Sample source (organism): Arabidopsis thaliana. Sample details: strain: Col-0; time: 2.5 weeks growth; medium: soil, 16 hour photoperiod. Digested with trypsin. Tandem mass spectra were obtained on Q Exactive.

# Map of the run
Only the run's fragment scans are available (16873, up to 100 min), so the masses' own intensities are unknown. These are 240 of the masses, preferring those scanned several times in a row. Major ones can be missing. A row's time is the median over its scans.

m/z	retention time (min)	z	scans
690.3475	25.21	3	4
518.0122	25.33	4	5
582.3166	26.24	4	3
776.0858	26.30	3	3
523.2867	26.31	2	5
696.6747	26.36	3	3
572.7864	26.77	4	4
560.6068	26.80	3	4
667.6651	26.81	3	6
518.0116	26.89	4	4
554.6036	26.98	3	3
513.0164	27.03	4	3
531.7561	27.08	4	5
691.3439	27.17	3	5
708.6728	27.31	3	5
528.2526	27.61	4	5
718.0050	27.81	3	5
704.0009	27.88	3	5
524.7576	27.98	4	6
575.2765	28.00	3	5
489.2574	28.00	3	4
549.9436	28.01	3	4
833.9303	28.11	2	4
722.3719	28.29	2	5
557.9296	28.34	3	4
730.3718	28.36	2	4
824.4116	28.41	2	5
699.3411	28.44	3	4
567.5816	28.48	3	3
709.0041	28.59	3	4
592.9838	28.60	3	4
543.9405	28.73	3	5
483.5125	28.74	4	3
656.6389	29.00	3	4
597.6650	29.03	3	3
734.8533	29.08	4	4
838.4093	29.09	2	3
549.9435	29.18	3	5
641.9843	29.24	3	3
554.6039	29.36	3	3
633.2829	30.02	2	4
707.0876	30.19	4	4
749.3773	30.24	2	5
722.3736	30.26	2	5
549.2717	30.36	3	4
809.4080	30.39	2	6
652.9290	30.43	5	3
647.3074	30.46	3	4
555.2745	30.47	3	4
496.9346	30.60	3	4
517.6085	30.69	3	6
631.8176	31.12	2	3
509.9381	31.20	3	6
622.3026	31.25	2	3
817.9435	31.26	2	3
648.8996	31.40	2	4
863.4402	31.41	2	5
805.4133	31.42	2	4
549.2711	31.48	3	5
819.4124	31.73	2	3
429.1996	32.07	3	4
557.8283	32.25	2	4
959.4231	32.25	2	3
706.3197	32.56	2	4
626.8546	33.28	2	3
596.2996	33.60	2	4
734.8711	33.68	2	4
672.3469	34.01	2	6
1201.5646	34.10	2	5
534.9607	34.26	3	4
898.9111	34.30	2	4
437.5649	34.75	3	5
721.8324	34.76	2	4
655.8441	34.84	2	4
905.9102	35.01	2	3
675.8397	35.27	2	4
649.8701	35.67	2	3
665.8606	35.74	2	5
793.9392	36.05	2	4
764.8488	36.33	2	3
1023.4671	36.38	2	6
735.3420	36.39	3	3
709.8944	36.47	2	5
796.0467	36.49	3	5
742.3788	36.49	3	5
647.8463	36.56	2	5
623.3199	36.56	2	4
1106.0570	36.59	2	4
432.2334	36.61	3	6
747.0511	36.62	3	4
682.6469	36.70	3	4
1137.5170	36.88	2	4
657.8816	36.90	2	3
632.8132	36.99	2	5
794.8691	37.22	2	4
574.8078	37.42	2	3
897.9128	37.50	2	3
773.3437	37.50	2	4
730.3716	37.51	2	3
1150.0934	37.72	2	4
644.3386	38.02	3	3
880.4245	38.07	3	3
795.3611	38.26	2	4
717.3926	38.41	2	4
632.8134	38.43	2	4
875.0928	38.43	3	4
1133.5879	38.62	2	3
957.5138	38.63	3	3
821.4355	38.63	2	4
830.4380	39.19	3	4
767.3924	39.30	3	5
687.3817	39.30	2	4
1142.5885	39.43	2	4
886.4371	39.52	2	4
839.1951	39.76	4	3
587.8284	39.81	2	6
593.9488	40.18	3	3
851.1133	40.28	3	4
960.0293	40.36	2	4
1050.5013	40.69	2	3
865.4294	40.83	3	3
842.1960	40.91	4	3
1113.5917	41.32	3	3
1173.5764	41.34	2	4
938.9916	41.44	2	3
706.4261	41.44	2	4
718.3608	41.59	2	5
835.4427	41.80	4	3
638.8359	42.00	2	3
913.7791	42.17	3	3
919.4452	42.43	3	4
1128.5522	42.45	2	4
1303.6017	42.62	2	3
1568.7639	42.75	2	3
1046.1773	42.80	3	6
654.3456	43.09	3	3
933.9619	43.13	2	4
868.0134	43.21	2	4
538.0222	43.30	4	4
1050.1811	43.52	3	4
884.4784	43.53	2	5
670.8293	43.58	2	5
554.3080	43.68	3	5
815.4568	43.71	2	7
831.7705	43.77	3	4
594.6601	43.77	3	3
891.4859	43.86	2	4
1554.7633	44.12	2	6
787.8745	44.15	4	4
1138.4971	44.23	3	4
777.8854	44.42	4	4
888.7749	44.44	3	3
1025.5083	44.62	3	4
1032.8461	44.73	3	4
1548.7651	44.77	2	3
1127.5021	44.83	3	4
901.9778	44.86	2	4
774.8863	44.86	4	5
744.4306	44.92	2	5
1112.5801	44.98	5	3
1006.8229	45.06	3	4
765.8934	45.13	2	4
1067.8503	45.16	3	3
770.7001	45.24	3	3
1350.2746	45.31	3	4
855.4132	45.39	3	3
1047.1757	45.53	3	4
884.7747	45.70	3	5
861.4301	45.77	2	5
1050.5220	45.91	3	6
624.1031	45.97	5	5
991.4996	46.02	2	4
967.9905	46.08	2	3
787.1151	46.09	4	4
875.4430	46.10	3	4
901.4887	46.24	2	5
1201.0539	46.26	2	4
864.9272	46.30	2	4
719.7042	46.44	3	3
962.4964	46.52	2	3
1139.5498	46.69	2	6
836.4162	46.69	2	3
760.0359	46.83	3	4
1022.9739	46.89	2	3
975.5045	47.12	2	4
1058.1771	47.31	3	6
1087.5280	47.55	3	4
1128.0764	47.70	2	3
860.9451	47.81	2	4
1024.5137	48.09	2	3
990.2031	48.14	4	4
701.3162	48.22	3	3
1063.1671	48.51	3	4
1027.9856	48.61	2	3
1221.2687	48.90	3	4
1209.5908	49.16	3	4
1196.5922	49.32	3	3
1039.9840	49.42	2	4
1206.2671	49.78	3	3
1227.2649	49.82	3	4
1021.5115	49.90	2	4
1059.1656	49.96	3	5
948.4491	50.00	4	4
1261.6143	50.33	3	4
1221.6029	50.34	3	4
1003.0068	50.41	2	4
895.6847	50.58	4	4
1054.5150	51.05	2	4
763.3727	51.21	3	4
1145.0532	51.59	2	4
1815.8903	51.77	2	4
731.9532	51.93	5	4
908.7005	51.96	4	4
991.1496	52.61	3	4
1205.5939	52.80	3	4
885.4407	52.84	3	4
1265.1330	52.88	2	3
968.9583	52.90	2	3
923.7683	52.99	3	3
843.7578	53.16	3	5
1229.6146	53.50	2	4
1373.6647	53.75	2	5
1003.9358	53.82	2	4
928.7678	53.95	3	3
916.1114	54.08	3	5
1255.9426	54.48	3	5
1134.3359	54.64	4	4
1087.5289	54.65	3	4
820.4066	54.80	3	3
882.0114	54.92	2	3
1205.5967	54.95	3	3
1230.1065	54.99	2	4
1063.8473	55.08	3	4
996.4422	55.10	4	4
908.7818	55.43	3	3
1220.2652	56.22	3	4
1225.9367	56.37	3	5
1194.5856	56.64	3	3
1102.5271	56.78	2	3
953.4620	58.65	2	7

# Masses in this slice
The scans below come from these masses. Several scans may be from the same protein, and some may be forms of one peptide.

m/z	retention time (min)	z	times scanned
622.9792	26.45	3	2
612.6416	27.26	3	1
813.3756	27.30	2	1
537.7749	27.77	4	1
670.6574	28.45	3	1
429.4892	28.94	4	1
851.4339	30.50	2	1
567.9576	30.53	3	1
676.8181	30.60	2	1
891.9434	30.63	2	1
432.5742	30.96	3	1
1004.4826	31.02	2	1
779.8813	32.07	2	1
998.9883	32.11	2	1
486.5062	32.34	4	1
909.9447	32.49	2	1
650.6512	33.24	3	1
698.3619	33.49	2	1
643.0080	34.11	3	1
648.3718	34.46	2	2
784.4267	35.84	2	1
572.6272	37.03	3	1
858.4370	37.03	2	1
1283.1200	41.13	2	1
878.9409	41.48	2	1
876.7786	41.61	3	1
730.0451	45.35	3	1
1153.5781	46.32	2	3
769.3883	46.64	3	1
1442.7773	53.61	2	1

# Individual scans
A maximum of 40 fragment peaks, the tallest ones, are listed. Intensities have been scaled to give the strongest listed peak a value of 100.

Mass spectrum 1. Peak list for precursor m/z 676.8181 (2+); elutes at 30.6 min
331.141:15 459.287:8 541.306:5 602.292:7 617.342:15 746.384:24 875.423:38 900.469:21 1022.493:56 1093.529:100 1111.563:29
Ions assigned:
m/z 331.141: b3
m/z 602.292: y11-H2O²⁺
m/z 617.342: y6
m/z 746.384: y7
m/z 875.423: y8
m/z 1022.493: y9
m/z 1093.529: y10
Proposed sequence: MQAFEESAGLNR 90%
Source protein: 8-amino-7-oxononanoate synthase (MZB10.8, Q9SS82)

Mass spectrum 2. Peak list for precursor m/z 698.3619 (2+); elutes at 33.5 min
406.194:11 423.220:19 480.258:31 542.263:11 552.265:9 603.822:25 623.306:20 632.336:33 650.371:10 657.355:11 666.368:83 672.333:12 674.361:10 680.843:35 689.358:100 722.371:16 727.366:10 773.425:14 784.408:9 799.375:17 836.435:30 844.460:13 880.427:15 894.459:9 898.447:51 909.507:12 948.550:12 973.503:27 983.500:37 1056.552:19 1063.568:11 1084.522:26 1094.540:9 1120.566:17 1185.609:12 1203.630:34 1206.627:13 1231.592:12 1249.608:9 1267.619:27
Ions assigned:
m/z 406.194: y3-NH3
m/z 423.220: y3
m/z 552.265: y4
m/z 623.306: y5
m/z 666.368: prec-CH4SO²⁺
m/z 674.361: b6
m/z 689.358: prec-H2O²⁺
m/z 722.371: y6
m/z 773.425: b7
m/z 844.460: b8
m/z 909.507: b9-CH4SO
m/z 948.550: y8
m/z 973.503: b9
m/z 1063.568: y9
m/z 1120.566: b10
m/z 1185.609: b11-CH4SO
m/z 1203.630: y11-CH4SO
m/z 1231.592: b11-H2O
m/z 1249.608: b11
m/z 1267.619: y11
Proposed sequence: KGM(+15.99)DLLVAEFEK 99%
Source protein: Probable ATP synthase 24 kDa subunit, mitochondrial (At2g21870, Q9SJ12)

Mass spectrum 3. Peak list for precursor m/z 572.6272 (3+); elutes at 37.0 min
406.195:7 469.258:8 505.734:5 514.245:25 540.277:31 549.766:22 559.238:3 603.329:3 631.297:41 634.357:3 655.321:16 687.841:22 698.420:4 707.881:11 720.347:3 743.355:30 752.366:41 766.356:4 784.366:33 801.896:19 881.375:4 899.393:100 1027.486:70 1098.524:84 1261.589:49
Ions assigned:
m/z 406.195: int ELY
m/z 469.258: y3
m/z 505.734: y8-NH3²⁺
m/z 514.245: y8²⁺
m/z 549.766: y9²⁺
m/z 631.297: y10²⁺
m/z 655.321: y5
m/z 687.841: y11²⁺
m/z 743.355: y12-H2O²⁺
m/z 752.366: y12²⁺
m/z 766.356: y6-H2O
m/z 784.366: y6
m/z 801.896: y13²⁺
m/z 881.375: y7-H2O
m/z 899.393: y7
m/z 1027.486: y8
m/z 1098.524: y9
m/z 1261.589: y10
Proposed sequence: LVELYAKDEDAFFR 99%
Source protein: L-ascorbate peroxidase 3 (APX3, Q42564)

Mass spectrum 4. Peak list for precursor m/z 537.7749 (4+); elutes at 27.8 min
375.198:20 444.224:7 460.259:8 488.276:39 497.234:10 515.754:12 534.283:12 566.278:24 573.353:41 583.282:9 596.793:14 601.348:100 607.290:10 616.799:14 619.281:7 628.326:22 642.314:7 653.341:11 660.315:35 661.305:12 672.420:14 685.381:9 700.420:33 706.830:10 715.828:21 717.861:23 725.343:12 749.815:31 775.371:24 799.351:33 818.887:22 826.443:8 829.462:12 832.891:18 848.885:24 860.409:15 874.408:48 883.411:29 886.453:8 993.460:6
Ions assigned:
m/z 375.198: y6²⁺
m/z 515.754: y9²⁺
m/z 534.283: y10-CH4SO²⁺
m/z 566.278: y10²⁺
m/z 573.353: a5
m/z 601.348: b5
m/z 616.799: y11²⁺
m/z 660.315: y12²⁺
m/z 672.420: a6
m/z 700.420: b6
m/z 715.828: y13-H2O²⁺
m/z 829.462: b7
m/z 886.453: y7
Proposed sequence: ARPYLVESTTGSHDLQM(+15.99)VK 90%
Source protein: Prohibitin-2, mitochondrial (PHB2, Q9ZNT7)

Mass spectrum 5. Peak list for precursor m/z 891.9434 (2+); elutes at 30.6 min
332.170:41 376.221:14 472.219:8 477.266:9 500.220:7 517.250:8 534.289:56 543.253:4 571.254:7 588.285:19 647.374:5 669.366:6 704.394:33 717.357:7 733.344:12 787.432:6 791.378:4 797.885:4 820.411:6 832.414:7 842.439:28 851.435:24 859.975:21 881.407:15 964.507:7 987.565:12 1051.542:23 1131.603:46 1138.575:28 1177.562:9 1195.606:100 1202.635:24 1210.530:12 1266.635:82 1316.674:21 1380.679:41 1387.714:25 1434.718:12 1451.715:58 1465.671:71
Ions assigned:
m/z 332.170: b3
m/z 376.221: y4
m/z 477.266: y5
m/z 500.220: b5-NH3
m/z 517.250: b5
m/z 534.289: y6
m/z 571.254: b6-NH3
m/z 588.285: b6
m/z 647.374: y7
m/z 704.394: y8
m/z 717.357: y16-H2O²⁺
m/z 787.432: y9-CH4SO
m/z 791.378: y17-NH3²⁺
m/z 851.435: y9
m/z 964.507: y10
m/z 1051.542: y11
m/z 1131.603: y13-CH4SO
m/z 1138.575: y12
m/z 1195.606: y13
m/z 1202.635: y14-CH4SO
m/z 1266.635: y14
m/z 1316.674: y15-CH4SO
m/z 1380.679: y15
m/z 1387.714: y16-CH4SO
m/z 1434.718: y16-NH3
m/z 1451.715: y16
Proposed sequence: AIM(+15.99)ANAGSSLM(+15.99)GIGTATGK 99%
Source protein: Cell division protein FtsZ homolog 2-1, chloroplastic (FTSZ2-1, O82533) (or a close relative)

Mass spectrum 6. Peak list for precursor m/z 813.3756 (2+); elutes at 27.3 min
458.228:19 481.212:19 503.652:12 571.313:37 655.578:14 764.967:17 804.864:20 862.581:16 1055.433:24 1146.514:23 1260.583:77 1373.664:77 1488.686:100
Ions assigned:
m/z 458.228: y4
m/z 481.212: b4
m/z 571.313: y5
m/z 804.864: prec-NH3²⁺
m/z 1055.433: b9
m/z 1260.583: y11
m/z 1373.664: y12
m/z 1488.686: y13
Proposed sequence: HDIDTETQDIPDAR 90%
Source protein: Probable ATP synthase 24 kDa subunit, mitochondrial (At2g21870, Q9SJ12)

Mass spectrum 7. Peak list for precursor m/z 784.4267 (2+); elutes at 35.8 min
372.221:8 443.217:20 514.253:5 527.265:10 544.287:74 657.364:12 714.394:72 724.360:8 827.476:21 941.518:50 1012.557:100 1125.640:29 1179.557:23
Ions assigned:
m/z 443.217: b4
m/z 527.265: y5-NH3
m/z 544.287: y5
m/z 657.364: y6
m/z 714.394: y7
m/z 724.360: b7-NH3
m/z 827.476: y8
m/z 941.518: y9
m/z 1012.557: y10
m/z 1125.640: y11
Proposed sequence: LAEEIANLGIPQGSR 99%
Source protein: Protein PTST, chloroplastic (PTST, Q94AX2)

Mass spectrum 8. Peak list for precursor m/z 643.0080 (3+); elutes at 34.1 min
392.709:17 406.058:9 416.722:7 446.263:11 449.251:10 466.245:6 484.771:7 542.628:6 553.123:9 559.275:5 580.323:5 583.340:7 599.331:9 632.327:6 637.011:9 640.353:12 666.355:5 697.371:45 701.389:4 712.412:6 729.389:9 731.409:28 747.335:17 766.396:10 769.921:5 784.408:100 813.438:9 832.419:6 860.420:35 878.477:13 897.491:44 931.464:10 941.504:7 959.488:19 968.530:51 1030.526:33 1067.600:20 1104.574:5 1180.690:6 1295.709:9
Ions assigned:
m/z 392.709: y8²⁺
m/z 449.251: y9²⁺
m/z 484.771: y10²⁺
m/z 542.628: y16³⁺
m/z 580.323: y17³⁺
m/z 583.340: y5
m/z 599.331: y18³⁺
m/z 637.011: prec-H2O³⁺
m/z 640.353: y6
m/z 697.371: y7
m/z 712.412: y14²⁺
m/z 747.335: b7
m/z 766.396: y8-H2O
m/z 769.921: y15²⁺
m/z 784.408: y8
m/z 813.438: y16²⁺
m/z 860.420: b8
m/z 897.491: y9
m/z 959.488: b9
m/z 968.530: y10
m/z 1030.526: b10
m/z 1067.600: y11
m/z 1180.690: y12
m/z 1295.709: y13
Proposed sequence: MGLSDKDIVALSGGHTLGR 99%
Source protein: L-ascorbate peroxidase 3 (APX3, Q42564)

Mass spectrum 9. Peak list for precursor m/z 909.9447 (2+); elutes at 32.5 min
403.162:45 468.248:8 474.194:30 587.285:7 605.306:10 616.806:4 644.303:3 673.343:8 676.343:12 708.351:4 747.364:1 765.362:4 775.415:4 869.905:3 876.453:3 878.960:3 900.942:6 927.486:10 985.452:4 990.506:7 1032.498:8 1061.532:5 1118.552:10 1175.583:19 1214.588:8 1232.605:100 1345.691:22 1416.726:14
Ions assigned:
m/z 403.162: b3
m/z 468.248: y4
m/z 474.194: b4
m/z 587.285: b5
m/z 605.306: y5
m/z 616.806: y13²⁺
m/z 644.303: b6
m/z 673.343: y14²⁺
m/z 676.343: y6
m/z 775.415: y7
m/z 876.453: y8
m/z 900.942: prec-H2O²⁺
m/z 990.506: y9
m/z 1061.532: y10
m/z 1118.552: y11
m/z 1175.583: y12
m/z 1214.588: b13
m/z 1232.605: y13
m/z 1345.691: y14
m/z 1416.726: y15
Proposed sequence: (-17.03)-QYQALGGGANTVAHGYTK 99%
Source protein: Aquaporin PIP1-1 (PIP1-1, P61837)

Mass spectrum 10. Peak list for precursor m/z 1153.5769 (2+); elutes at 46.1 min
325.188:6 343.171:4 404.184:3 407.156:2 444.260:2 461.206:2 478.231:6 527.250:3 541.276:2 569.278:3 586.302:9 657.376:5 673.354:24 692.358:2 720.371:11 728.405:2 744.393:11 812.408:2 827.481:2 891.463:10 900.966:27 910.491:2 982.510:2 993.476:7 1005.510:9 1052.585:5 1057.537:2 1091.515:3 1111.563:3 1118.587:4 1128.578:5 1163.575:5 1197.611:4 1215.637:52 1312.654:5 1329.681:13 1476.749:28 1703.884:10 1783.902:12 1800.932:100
Ions assigned:
m/z 325.188: int NPL
m/z 527.250: int PTQEA
m/z 586.302: int PGGIFN
m/z 673.354: y6
m/z 744.393: y7
m/z 812.408: b9-H2O
m/z 891.463: y8
m/z 900.966: y17²⁺
m/z 982.510: y18²⁺
m/z 1005.510: y9
m/z 1091.515: b11
m/z 1118.587: y10
m/z 1197.611: y11-H2O
m/z 1215.637: y11
m/z 1312.654: y12-NH3
m/z 1329.681: y12
m/z 1476.749: y13
m/z 1703.884: y16
m/z 1783.902: y17-NH3
m/z 1800.932: y17
Proposed sequence: GEVGYPGGIFNPLNFAPTQEAK 99%
Source protein: Chlorophyll a-b binding protein 4, chloroplastic (LHCA4, P27521)

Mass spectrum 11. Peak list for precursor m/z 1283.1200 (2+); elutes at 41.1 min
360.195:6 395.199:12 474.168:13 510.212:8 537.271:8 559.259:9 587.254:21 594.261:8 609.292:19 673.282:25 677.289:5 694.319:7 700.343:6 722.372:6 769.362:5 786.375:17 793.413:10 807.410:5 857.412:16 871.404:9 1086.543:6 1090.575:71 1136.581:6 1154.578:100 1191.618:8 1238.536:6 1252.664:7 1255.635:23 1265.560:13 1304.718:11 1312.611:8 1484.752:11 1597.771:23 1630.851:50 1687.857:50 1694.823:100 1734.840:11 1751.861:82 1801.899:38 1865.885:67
Ions assigned:
m/z 360.195: b3-CH4SO
m/z 395.199: y3
m/z 474.168: int YM(+15.99)Y
m/z 559.259: a4
m/z 587.254: b4
m/z 609.292: y5-CH4SO
m/z 673.282: y5
m/z 700.343: b5
m/z 722.372: y6-CH4SO
m/z 786.375: y6
m/z 793.413: y7-CH4SO
m/z 807.410: b7-CH4SO
m/z 857.412: y7
m/z 871.404: b7
m/z 1090.575: y10-CH4SO
m/z 1136.581: y10-H2O
m/z 1154.578: y10
m/z 1255.635: y11
m/z 1304.718: y12-CH4SO
m/z 1597.771: y15
m/z 1687.857: y17-CH4SO
m/z 1694.823: y16
m/z 1734.840: y17-NH3
m/z 1751.861: y17
m/z 1801.899: y18-CH4SO
m/z 1865.885: y18
Proposed sequence: IYM(+15.99)YLNGPGGDLTPSLAIYDTM(+15.99)K 99%
Source protein: ATP-dependent Clp protease proteolytic subunit-related protein 2, chloroplastic (CLPR2, Q9XJ36)

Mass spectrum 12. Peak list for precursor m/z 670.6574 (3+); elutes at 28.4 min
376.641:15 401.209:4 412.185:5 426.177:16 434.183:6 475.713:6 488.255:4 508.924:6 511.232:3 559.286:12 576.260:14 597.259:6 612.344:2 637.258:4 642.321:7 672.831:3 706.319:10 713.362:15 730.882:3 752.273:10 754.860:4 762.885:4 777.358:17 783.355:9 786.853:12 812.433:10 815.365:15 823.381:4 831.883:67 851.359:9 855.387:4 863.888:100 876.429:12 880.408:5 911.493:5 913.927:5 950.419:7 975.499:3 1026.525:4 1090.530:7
Ions assigned:
m/z 488.255: y4
m/z 559.286: y5
m/z 576.260: y17³⁺
m/z 642.321: y6-CH4SO
m/z 706.319: y6
m/z 713.362: y7-CH4SO
m/z 777.358: y7
m/z 786.853: y15²⁺
m/z 812.433: y8-CH4SO
m/z 815.365: y16²⁺
m/z 855.387: y17-NH3²⁺
m/z 863.888: y17²⁺
m/z 876.429: y8
m/z 911.493: y9-CH4SO
m/z 975.499: y9
m/z 1026.525: y10-CH4SO
m/z 1090.530: y10
Proposed sequence: ALVPGC(+71.04)GGGHDVVAM(+15.99)ASPER 70%
Source protein: Thiocyanate methyltransferase 1 (HOL1, Q0WP12), if the peptide is right

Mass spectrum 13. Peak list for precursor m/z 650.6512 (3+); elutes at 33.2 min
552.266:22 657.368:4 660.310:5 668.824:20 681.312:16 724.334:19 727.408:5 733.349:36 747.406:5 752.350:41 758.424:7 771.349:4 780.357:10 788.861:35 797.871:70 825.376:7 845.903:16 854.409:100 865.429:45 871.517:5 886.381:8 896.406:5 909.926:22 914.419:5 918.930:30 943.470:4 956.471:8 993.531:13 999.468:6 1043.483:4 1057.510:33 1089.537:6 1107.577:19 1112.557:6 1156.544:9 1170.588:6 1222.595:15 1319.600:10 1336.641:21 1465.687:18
Ions assigned:
m/z 552.266: y4
m/z 660.310: y11-NH3²⁺
m/z 668.824: y11²⁺
m/z 681.312: y5
m/z 724.334: y12-H2O²⁺
m/z 733.349: y12²⁺
m/z 752.350: y6
m/z 788.861: y13-H2O²⁺
m/z 797.871: y13²⁺
m/z 825.376: b7-H2O
m/z 845.903: y14-NH3²⁺
m/z 854.409: y14²⁺
m/z 865.429: y7
m/z 909.926: y15-H2O²⁺
m/z 918.930: y15²⁺
m/z 993.531: y8
m/z 1107.577: y9
m/z 1222.595: y10
m/z 1319.600: y11-NH3
m/z 1336.641: y11
m/z 1465.687: y12
Proposed sequence: LEIEENDNKLAEFEEK 99%
Source protein: 8-amino-7-oxononanoate synthase (MZB10.8, Q9SS82)

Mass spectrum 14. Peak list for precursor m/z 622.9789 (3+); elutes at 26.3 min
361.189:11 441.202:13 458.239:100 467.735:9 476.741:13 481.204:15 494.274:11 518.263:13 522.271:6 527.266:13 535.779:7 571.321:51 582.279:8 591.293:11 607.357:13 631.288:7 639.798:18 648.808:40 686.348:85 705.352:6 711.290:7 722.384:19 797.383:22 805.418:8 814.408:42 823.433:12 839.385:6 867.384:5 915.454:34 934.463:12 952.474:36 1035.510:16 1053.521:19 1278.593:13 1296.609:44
Against scan 6, the neutral mass is about 241.18 Da heavier. The peaks in common include scan 6's y4 and y5. Moved by the same mass: scan 6's b4 to 722.384 (b6 here), b9 to 1296.609 (b11 here).
Ions assigned:
m/z 441.202: int DIPD
m/z 458.239: y4
m/z 467.735: b8-H2O²⁺
m/z 476.741: b8²⁺
m/z 481.204: int HDID
m/z 494.274: b4
m/z 518.263: b9-H2O²⁺
m/z 527.266: b9²⁺
m/z 571.321: y5
m/z 591.293: b10²⁺
m/z 607.357: b5
m/z 639.798: b11-H2O²⁺
m/z 648.808: b11²⁺
m/z 686.348: y6
m/z 705.352: b12²⁺
m/z 722.384: b6
m/z 797.383: y7-NH3
m/z 805.418: b7-H2O
m/z 814.408: y7
m/z 823.433: b7
m/z 915.454: y8
m/z 934.463: b8-H2O
m/z 952.474: b8
m/z 1035.510: b9-H2O
m/z 1053.521: b9
m/z 1278.593: b11-H2O
m/z 1296.609: b11
Proposed sequence: IKHDIDTETQDIPDAR 99%
Source protein: Probable ATP synthase 24 kDa subunit, mitochondrial (At2g21870, Q9SJ12)

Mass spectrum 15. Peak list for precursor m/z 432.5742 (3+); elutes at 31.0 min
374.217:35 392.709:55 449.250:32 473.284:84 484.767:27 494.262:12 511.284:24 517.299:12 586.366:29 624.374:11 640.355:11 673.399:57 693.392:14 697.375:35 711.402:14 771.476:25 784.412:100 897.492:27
Against scan 8, this peptide measures about 631.30 Da lighter. Shared peaks include scan 8's y6, y7, y8, y8²⁺, y9, y9²⁺ and y10²⁺.
Ions assigned:
m/z 392.709: y8²⁺
m/z 449.250: y9²⁺
m/z 484.767: y10²⁺
m/z 640.355: y6
m/z 697.375: y7
m/z 784.412: y8
m/z 897.492: y9
Proposed sequence: DIVALSGGHTLGR 90%
Source protein: L-ascorbate peroxidase 3 (APX3, Q42564) (or a close relative)

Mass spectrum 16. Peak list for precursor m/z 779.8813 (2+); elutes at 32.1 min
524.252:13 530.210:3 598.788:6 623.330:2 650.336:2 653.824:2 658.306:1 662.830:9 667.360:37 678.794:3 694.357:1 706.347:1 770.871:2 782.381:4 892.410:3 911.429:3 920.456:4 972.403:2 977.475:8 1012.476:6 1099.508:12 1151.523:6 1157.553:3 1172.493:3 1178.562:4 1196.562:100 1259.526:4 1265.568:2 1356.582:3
Ions assigned:
m/z 530.210: int PSTED
m/z 598.788: y10²⁺
m/z 650.336: y5-NH3
m/z 653.824: y11-H2O²⁺
m/z 662.830: y11²⁺
m/z 667.360: y5
m/z 706.347: y12²⁺
m/z 770.871: prec-H2O²⁺
m/z 782.381: y6
m/z 892.410: b8
m/z 911.429: y7
m/z 1012.476: y8
m/z 1099.508: y9
m/z 1178.562: y10-H2O
m/z 1196.562: y10
m/z 1265.568: b11-H2O
Proposed sequence: FSKPSTEDPFFTR 99%
Source protein: Chloroplastic import inner membrane translocase subunit HP30-1 (HP30-1, Q9SCK3)

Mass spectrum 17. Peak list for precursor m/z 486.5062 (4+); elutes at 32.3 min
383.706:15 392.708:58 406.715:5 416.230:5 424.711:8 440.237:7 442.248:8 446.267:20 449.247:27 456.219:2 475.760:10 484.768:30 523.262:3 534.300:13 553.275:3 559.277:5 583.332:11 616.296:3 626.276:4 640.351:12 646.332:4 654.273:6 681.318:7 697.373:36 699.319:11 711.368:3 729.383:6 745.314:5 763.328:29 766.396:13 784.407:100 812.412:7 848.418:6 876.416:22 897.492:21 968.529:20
Relative to scan 8, this peptide measures about 15.99 Da heavier. Shared peaks include scan 8's y6, y7, y8, y8²⁺, y9, y9²⁺, y10 and y10²⁺. Shifted by that mass: scan 8's b7 to 763.328, b8 to 876.416.
Ions assigned:
m/z 383.706: y8-H2O²⁺
m/z 392.708: y8²⁺
m/z 440.237: y9-H2O²⁺
m/z 446.267: y4
m/z 449.247: y9²⁺
m/z 475.760: y10-H2O²⁺
m/z 484.768: y10²⁺
m/z 534.300: y11²⁺
m/z 583.332: y5
m/z 640.351: y6
m/z 697.373: y7
m/z 745.314: b7-H2O
m/z 763.328: b7
m/z 766.396: y8-H2O
m/z 784.407: y8
m/z 812.412: b8-CH4SO
m/z 848.418: a8
m/z 876.416: b8
m/z 897.492: y9
m/z 968.529: y10
Proposed sequence: M(+15.99)GLSDKDIVALSGGHTLGR 99%
Source protein: L-ascorbate peroxidase 3 (APX3, Q42564)

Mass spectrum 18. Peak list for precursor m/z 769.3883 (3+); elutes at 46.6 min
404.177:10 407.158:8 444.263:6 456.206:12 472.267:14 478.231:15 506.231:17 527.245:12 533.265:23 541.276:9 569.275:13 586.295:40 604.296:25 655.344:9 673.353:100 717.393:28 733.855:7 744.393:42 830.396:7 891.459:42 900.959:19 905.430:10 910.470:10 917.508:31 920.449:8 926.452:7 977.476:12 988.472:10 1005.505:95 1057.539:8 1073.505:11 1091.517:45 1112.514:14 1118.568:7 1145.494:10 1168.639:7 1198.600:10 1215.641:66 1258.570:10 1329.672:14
The same neutral mass as scan 10, in a different charge state. Recurring here: scan 10's y6, y7, y8, y9, y10, y11, y12 and y17²⁺.
Ions assigned:
m/z 456.206: int PTQE
m/z 478.231: a5
m/z 506.231: b5
m/z 527.245: int PTQEA
m/z 586.295: int PGGIFN
m/z 655.344: y6-H2O
m/z 673.353: y6
m/z 744.393: y7
m/z 830.396: b9
m/z 891.459: y8
m/z 900.959: y17²⁺
m/z 977.476: b10
m/z 988.472: y9-NH3
m/z 1005.505: y9
m/z 1073.505: b11-H2O
m/z 1091.517: b11
m/z 1118.568: y10
m/z 1198.600: y11-NH3
m/z 1215.641: y11
m/z 1329.672: y12
Proposed sequence: GEVGYPGGIFNPLNFAPTQEAK 90%
Source protein: Chlorophyll a-b binding protein 4, chloroplastic (LHCA4, P27521)

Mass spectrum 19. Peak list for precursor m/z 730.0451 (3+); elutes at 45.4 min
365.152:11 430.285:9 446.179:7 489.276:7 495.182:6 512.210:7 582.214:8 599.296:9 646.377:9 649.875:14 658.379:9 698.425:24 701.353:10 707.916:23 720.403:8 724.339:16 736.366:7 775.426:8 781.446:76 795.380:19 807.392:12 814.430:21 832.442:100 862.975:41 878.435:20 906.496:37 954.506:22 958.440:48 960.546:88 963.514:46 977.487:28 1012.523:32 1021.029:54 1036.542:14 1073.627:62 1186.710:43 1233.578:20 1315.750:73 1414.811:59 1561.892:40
Ions assigned:
m/z 646.377: y6
m/z 649.875: y12-NH3²⁺
m/z 658.379: y12²⁺
m/z 707.916: y13²⁺
m/z 775.426: y7
m/z 781.446: y14²⁺
m/z 814.430: y8-H2O
m/z 832.442: y8
m/z 862.975: y15²⁺
m/z 906.496: y16²⁺
m/z 954.506: y17-H2O²⁺
m/z 960.546: y9
m/z 963.514: y17²⁺
m/z 1012.523: b18-H2O²⁺
m/z 1021.029: y18²⁺
m/z 1073.627: y10
m/z 1186.710: y11
m/z 1315.750: y12
m/z 1414.811: y13
m/z 1561.892: y14
Proposed sequence: FDNSYFVELLKGESEGLLK 99%
Source protein: L-ascorbate peroxidase 3 (APX3, Q42564)

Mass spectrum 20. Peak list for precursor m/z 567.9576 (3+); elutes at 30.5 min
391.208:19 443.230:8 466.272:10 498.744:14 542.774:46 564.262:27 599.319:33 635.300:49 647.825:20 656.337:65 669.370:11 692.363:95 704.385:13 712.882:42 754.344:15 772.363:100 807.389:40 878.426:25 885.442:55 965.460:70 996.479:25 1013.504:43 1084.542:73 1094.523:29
Ions assigned:
m/z 443.230: y8²⁺
m/z 498.744: y9-NH3²⁺
m/z 542.774: y10²⁺
m/z 564.262: y5
m/z 599.319: y11²⁺
m/z 635.300: y6
m/z 647.825: y12-NH3²⁺
m/z 656.337: y12²⁺
m/z 712.882: y13²⁺
m/z 754.344: y7-H2O
m/z 772.363: y7
m/z 885.442: y8
m/z 996.479: y9-NH3
m/z 1013.504: y9
m/z 1084.542: y10
Proposed sequence: NYINLAQIHASENSK 99%
Source protein: Gamma carbonic anhydrase 2, mitochondrial (GAMMACA2, Q9C6B3)

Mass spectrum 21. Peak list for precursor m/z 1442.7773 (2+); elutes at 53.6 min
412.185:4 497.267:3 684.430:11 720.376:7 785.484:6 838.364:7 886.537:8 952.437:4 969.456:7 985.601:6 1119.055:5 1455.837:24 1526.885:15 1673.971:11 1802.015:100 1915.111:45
Ions assigned:
m/z 412.185: int PENA
m/z 684.430: y6
m/z 785.484: y7
m/z 838.364: b8-H2O
m/z 886.537: y8
m/z 952.437: b9-NH3
m/z 969.456: b9
m/z 985.601: y9
m/z 1455.837: y15
m/z 1526.885: y16
m/z 1673.971: y17
m/z 1802.015: y19
m/z 1915.111: y20
Proposed sequence: ELSDPENALIGAFAGALTGAVTTPLDVIK picked at isotope +1 90%
Source protein: S-adenosylmethionine carrier 1, chloroplastic/mitochondrial (SAMC1, Q94AG6)

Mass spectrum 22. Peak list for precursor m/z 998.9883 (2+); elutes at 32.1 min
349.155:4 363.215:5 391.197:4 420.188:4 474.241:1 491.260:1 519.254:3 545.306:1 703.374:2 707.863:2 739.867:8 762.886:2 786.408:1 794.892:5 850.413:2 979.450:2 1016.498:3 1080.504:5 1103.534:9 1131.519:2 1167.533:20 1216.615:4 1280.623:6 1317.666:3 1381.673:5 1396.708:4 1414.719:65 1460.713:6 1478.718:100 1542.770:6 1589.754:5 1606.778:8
Ions assigned:
m/z 391.197: b4
m/z 491.260: a5
m/z 519.254: b5
m/z 545.306: y4
m/z 703.374: y6
m/z 707.863: y13-CH4SO²⁺
m/z 739.867: y13²⁺
m/z 786.408: y7-CH4SO
m/z 794.892: y14-H2O²⁺
m/z 850.413: y7
m/z 979.450: y8
m/z 1016.498: y9-CH4SO
m/z 1080.504: y9
m/z 1103.534: y10-CH4SO
m/z 1167.533: y10
m/z 1216.615: y11-CH4SO
m/z 1280.623: y11
m/z 1317.666: y12-CH4SO
m/z 1381.673: y12
m/z 1414.719: y13-CH4SO
m/z 1460.713: y13-H2O
m/z 1478.718: y13
m/z 1542.770: y14-CH4SO
m/z 1589.754: y14-NH3
m/z 1606.778: y14
Proposed sequence: AVGYQPTLSTEM(+15.99)GTLQER 99%
Source protein: ATP synthase subunit beta, chloroplastic (atpB, P19366)

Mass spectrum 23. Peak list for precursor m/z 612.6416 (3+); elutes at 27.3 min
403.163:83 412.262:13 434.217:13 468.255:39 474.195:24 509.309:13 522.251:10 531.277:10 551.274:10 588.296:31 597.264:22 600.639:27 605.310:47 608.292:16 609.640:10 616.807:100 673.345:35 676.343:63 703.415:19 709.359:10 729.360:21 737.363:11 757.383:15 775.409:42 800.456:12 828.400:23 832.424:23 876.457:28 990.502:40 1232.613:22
Compared with scan 9, this peptide measures about 17.03 Da heavier. The peaks in common include that scan's y5, y6, y7, y8, y9, y13, y13²⁺ and y14²⁺.
Ions assigned:
m/z 403.163: b3-NH3
m/z 474.195: b4-NH3
m/z 531.277: y10²⁺
m/z 551.274: y11-NH3²⁺
m/z 588.296: y12²⁺
m/z 605.310: y5
m/z 608.292: y13-NH3²⁺
m/z 616.807: y13²⁺
m/z 673.345: y14²⁺
m/z 676.343: y6
m/z 775.409: y7
m/z 828.400: b9-H2O
m/z 876.457: y8
m/z 990.502: y9
m/z 1232.613: y13
Proposed sequence: QYQALGGGANTVAHGYTK 99%
Source protein: Aquaporin PIP1-1 (PIP1-1, P61837)

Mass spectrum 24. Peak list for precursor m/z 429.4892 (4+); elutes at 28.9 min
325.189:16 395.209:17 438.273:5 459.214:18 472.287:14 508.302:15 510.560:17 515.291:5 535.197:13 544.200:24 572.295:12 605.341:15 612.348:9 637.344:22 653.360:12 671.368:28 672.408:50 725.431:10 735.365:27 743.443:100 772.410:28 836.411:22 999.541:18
Ions assigned:
m/z 325.189: int PLN
m/z 438.273: int PLNL
m/z 459.214: y3
m/z 508.302: y4-CH4SO
m/z 572.295: y4
m/z 605.341: y10-CH4SO²⁺
m/z 637.344: y10²⁺
m/z 671.368: y5-CH4SO
m/z 735.365: y5
m/z 772.410: y6-CH4SO
m/z 836.411: y6
m/z 999.541: y8-CH4SO
Proposed sequence: IAEKPLNLTYIHM(+15.99)R 90%
Source protein: Outer envelope pore protein 24A, chloroplastic (OEP24A, Q1H5C9)

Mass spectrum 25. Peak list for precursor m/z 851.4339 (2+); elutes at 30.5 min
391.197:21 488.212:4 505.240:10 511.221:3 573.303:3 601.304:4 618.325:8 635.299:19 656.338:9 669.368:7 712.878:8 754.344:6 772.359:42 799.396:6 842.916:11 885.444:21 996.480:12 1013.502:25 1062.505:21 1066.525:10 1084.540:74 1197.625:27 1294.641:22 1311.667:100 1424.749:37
Same neutral mass as scan 20, at another charge and at about the same time. The peaks in common include that scan's y6, y7, y8, y9, y10, y12²⁺ and y13²⁺.
Ions assigned:
m/z 391.197: b3
m/z 488.212: b4-NH3
m/z 505.240: b4
m/z 601.304: b5-NH3
m/z 618.325: b5
m/z 635.299: y6
m/z 656.338: y12²⁺
m/z 712.878: y13²⁺
m/z 754.344: y7-H2O
m/z 772.359: y7
m/z 842.916: prec-NH3²⁺
m/z 885.444: y8
m/z 996.480: y9-NH3
m/z 1013.502: y9
m/z 1066.525: y10-H2O
m/z 1084.540: y10
m/z 1197.625: y11
m/z 1294.641: y12-NH3
m/z 1311.667: y12
m/z 1424.749: y13
Proposed sequence: NYINLAQIHASENSK 99%
Source protein: Gamma carbonic anhydrase 2, mitochondrial (GAMMACA2, Q9C6B3)

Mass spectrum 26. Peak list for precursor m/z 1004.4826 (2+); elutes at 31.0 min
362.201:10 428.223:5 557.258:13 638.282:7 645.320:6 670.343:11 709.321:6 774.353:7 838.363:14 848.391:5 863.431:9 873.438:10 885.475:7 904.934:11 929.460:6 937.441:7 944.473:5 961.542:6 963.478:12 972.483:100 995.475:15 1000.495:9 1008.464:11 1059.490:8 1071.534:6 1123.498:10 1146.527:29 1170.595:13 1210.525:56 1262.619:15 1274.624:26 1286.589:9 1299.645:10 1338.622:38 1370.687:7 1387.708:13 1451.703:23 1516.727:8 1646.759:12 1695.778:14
Ions assigned:
m/z 362.201: y3
m/z 557.258: b5
m/z 638.282: y5
m/z 645.320: y6-CH4SO
m/z 670.343: b6
m/z 709.321: y6
m/z 838.363: y7
m/z 848.391: y15²⁺
m/z 873.438: y8-CH4SO
m/z 885.475: b8
m/z 904.934: y16²⁺
m/z 944.473: y9-CH4SO
m/z 972.483: prec-CH4SO²⁺
m/z 995.475: prec-H2O²⁺
m/z 1000.495: b9
m/z 1008.464: y9
m/z 1059.490: y10-CH4SO
m/z 1071.534: b10
m/z 1123.498: y10
m/z 1146.527: y11-CH4SO
m/z 1170.595: b11
m/z 1210.525: y11
m/z 1274.624: y12-CH4SO
m/z 1299.645: b12
m/z 1338.622: y12
m/z 1370.687: b13
m/z 1387.708: y13-CH4SO
m/z 1451.703: y13
m/z 1646.759: b15
m/z 1695.778: y15
Proposed sequence: AQLDELKSDAVEAM(+15.99)ESQK 99%
Source protein: Probable ATP synthase 24 kDa subunit, mitochondrial (At2g21870, Q9SJ12)

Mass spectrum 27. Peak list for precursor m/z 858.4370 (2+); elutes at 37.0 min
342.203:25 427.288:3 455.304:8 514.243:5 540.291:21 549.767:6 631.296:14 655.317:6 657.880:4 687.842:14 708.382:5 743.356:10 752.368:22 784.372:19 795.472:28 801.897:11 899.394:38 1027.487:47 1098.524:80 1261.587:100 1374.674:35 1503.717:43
The same neutral mass as scan 3, at another charge and at about the same time. The peaks in common include scan 3's y8²⁺, y9, y9²⁺, y10, y10²⁺, y11²⁺, y12²⁺ and y13²⁺.
Ions assigned:
m/z 342.203: b3
m/z 514.243: y8²⁺
m/z 540.291: y4
m/z 549.767: y9²⁺
m/z 631.296: y10²⁺
m/z 655.317: y5
m/z 687.842: y11²⁺
m/z 743.356: y12-H2O²⁺
m/z 752.368: y12²⁺
m/z 784.372: y6
m/z 801.897: y13²⁺
m/z 899.394: y7
m/z 1027.487: y8
m/z 1098.524: y9
m/z 1261.587: y10
m/z 1374.674: y11
m/z 1503.717: y12
Proposed sequence: LVELYAKDEDAFFR 99%
Source protein: L-ascorbate peroxidase 3 (APX3, Q42564)

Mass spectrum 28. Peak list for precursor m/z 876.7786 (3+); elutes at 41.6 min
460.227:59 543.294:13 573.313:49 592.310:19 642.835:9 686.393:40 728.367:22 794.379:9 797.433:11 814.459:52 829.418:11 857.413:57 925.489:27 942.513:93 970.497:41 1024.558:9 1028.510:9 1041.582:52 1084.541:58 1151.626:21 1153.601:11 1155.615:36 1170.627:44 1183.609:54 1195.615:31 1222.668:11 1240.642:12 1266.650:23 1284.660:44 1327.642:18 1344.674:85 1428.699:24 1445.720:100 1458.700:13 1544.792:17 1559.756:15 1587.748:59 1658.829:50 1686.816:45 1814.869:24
Ions assigned:
m/z 460.227: y4
m/z 543.294: b5
m/z 573.313: y5
m/z 592.310: b11²⁺
m/z 642.835: b12²⁺
m/z 686.393: y6
m/z 728.367: b7
m/z 794.379: b14²⁺
m/z 797.433: y7-NH3
m/z 814.459: y7
m/z 829.418: a8
m/z 857.413: b8
m/z 925.489: y8-NH3
m/z 942.513: y8
m/z 970.497: b9
m/z 1024.558: y9-NH3
m/z 1028.510: b18²⁺
m/z 1041.582: y9
m/z 1084.541: b10
m/z 1153.601: y10-NH3
m/z 1155.615: a11
m/z 1170.627: y10
m/z 1183.609: b11
m/z 1266.650: b12-H2O
m/z 1284.660: b12
m/z 1327.642: y11-NH3
m/z 1344.674: y11
m/z 1428.699: y12-NH3
m/z 1445.720: y12
m/z 1458.700: b13
m/z 1544.792: y13
m/z 1559.756: a14
m/z 1587.748: b14
m/z 1658.829: y14
m/z 1686.816: b15
m/z 1814.869: b16
Proposed sequence: GRDTLGQEINVTC(+71.04)EVQQLLGNNR 90%
Source protein: ATP synthase subunit beta, chloroplastic (atpB, P19366)

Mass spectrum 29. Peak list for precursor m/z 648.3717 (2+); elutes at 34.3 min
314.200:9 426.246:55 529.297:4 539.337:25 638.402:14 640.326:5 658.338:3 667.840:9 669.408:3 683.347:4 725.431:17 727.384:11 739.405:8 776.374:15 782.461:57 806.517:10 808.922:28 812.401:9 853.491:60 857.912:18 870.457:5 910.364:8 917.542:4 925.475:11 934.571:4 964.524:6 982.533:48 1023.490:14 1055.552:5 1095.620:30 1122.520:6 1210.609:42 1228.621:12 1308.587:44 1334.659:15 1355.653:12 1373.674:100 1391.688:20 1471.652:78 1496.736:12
Ions assigned:
m/z 426.246: y4
m/z 539.337: y5
m/z 638.402: y6
m/z 640.326: b7-H2O
m/z 658.338: b7
m/z 725.431: y7
m/z 739.405: b8-H2O
m/z 782.461: y8
m/z 853.491: y9
m/z 964.524: y10-H2O
m/z 982.533: y10
m/z 1095.620: y11
Proposed sequence: SILEAGSVLPPGR 99%
Source protein: Gamma carbonic anhydrase-like 2, mitochondrial (GAMMACAL2, Q9SMN1)

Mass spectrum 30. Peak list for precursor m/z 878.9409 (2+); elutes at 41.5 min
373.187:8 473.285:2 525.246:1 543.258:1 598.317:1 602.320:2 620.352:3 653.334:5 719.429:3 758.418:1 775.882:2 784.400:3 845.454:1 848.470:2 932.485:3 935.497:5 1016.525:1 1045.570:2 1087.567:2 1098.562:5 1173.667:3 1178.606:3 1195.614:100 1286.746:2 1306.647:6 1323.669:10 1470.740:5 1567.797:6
Ions assigned:
m/z 373.187: int PFQ
m/z 473.285: y4
m/z 543.258: b5-H2O
m/z 598.317: y10²⁺
m/z 620.352: y5
m/z 653.334: y11-H2O²⁺
m/z 719.429: y6
m/z 775.882: y13-NH3²⁺
m/z 784.400: y13²⁺
m/z 848.470: y7
m/z 935.497: y8
m/z 1098.562: y9
m/z 1195.614: y10
m/z 1306.647: y11-NH3
m/z 1323.669: y11
m/z 1470.740: y12
m/z 1567.797: y13
Proposed sequence: STPFQPYSEVFGLQR picked at isotope +1 90%
Source protein: Chlorophyll a-b binding protein CP29.2, chloroplastic (LHCB4.2, Q9XF88) (or a close relative)

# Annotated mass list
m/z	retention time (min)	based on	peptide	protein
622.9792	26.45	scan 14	IKHDIDTETQDIPDAR	At2g21870
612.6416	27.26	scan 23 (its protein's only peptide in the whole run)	QYQALGGGANTVAHGYTK	PIP1-1 (rests on one peptide)
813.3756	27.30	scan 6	HDIDTETQDIPDAR	At2g21870
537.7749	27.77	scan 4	ARPYLVESTTGSHDLQM(+15.99)VK	PHB2
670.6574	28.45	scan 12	ALVPGC(+71.04)GGGHDVVAM(+15.99)ASPER (uncertain)	HOL1, if the peptide is right
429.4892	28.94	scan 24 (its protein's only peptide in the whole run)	IAEKPLNLTYIHM(+15.99)R	OEP24A (rests on one peptide)
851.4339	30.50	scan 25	NYINLAQIHASENSK	GAMMACA2
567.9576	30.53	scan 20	NYINLAQIHASENSK	GAMMACA2
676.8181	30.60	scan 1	MQAFEESAGLNR	MZB10.8
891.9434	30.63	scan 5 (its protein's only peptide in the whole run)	AIM(+15.99)ANAGSSLM(+15.99)GIGTATGK	FTSZ2-1 (or a close relative) (rests on one peptide)
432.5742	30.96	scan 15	DIVALSGGHTLGR	APX3 (or a close relative)
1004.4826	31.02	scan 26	AQLDELKSDAVEAM(+15.99)ESQK	At2g21870
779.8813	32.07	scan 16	FSKPSTEDPFFTR	HP30-1
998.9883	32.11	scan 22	AVGYQPTLSTEM(+15.99)GTLQER	atpB
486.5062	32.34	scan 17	M(+15.99)GLSDKDIVALSGGHTLGR	APX3
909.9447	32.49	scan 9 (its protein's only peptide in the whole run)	(-17.03)-QYQALGGGANTVAHGYTK	PIP1-1 (rests on one peptide)
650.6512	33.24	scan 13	LEIEENDNKLAEFEEK	MZB10.8
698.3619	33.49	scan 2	KGM(+15.99)DLLVAEFEK	At2g21870
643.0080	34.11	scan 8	MGLSDKDIVALSGGHTLGR	APX3
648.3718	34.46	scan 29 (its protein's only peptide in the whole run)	SILEAGSVLPPGR	GAMMACAL2 (rests on one peptide)
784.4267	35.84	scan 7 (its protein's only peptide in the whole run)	LAEEIANLGIPQGSR	PTST (rests on one peptide)
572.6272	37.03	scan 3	LVELYAKDEDAFFR	APX3
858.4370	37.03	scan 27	LVELYAKDEDAFFR	APX3
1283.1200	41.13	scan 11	IYM(+15.99)YLNGPGGDLTPSLAIYDTM(+15.99)K	CLPR2
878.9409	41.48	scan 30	STPFQPYSEVFGLQR picked at isotope +1	LHCB4.2 (or a close relative)
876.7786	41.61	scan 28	GRDTLGQEINVTC(+71.04)EVQQLLGNNR	atpB
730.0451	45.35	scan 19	FDNSYFVELLKGESEGLLK	APX3
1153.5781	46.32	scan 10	GEVGYPGGIFNPLNFAPTQEAK	LHCA4
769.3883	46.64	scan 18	GEVGYPGGIFNPLNFAPTQEAK	LHCA4
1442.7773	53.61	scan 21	ELSDPENALIGAFAGALTGAVTTPLDVIK picked at isotope +1	SAMC1

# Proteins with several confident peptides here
- Scans 1 and 13: 2 peptides of 8-amino-7-oxononanoate synthase (MZB10.8, Q9SS82). These scans cover residues 125-152 of its 258 residues.
- Scans 2, 6, 14 and 26: 4 peptides of Probable ATP synthase 24 kDa subunit, mitochondrial (At2g21870, Q9SJ12). These scans cover residues 103-118, 164-175 and 201-218 of its 240 residues.
- Scans 3, 8, 15, 17, 19 and 27: 4 peptides of L-ascorbate peroxidase 3 (APX3, Q42564). These scans cover residues 146-164, 183-201 and 217-230 of its 287 residues. 1 of the peptides could also come from a close relative.
- Scans 22 and 28: 2 peptides of ATP synthase subunit beta, chloroplastic (atpB, P19366). These scans cover residues 51-73 and 295-312 of its 498 residues.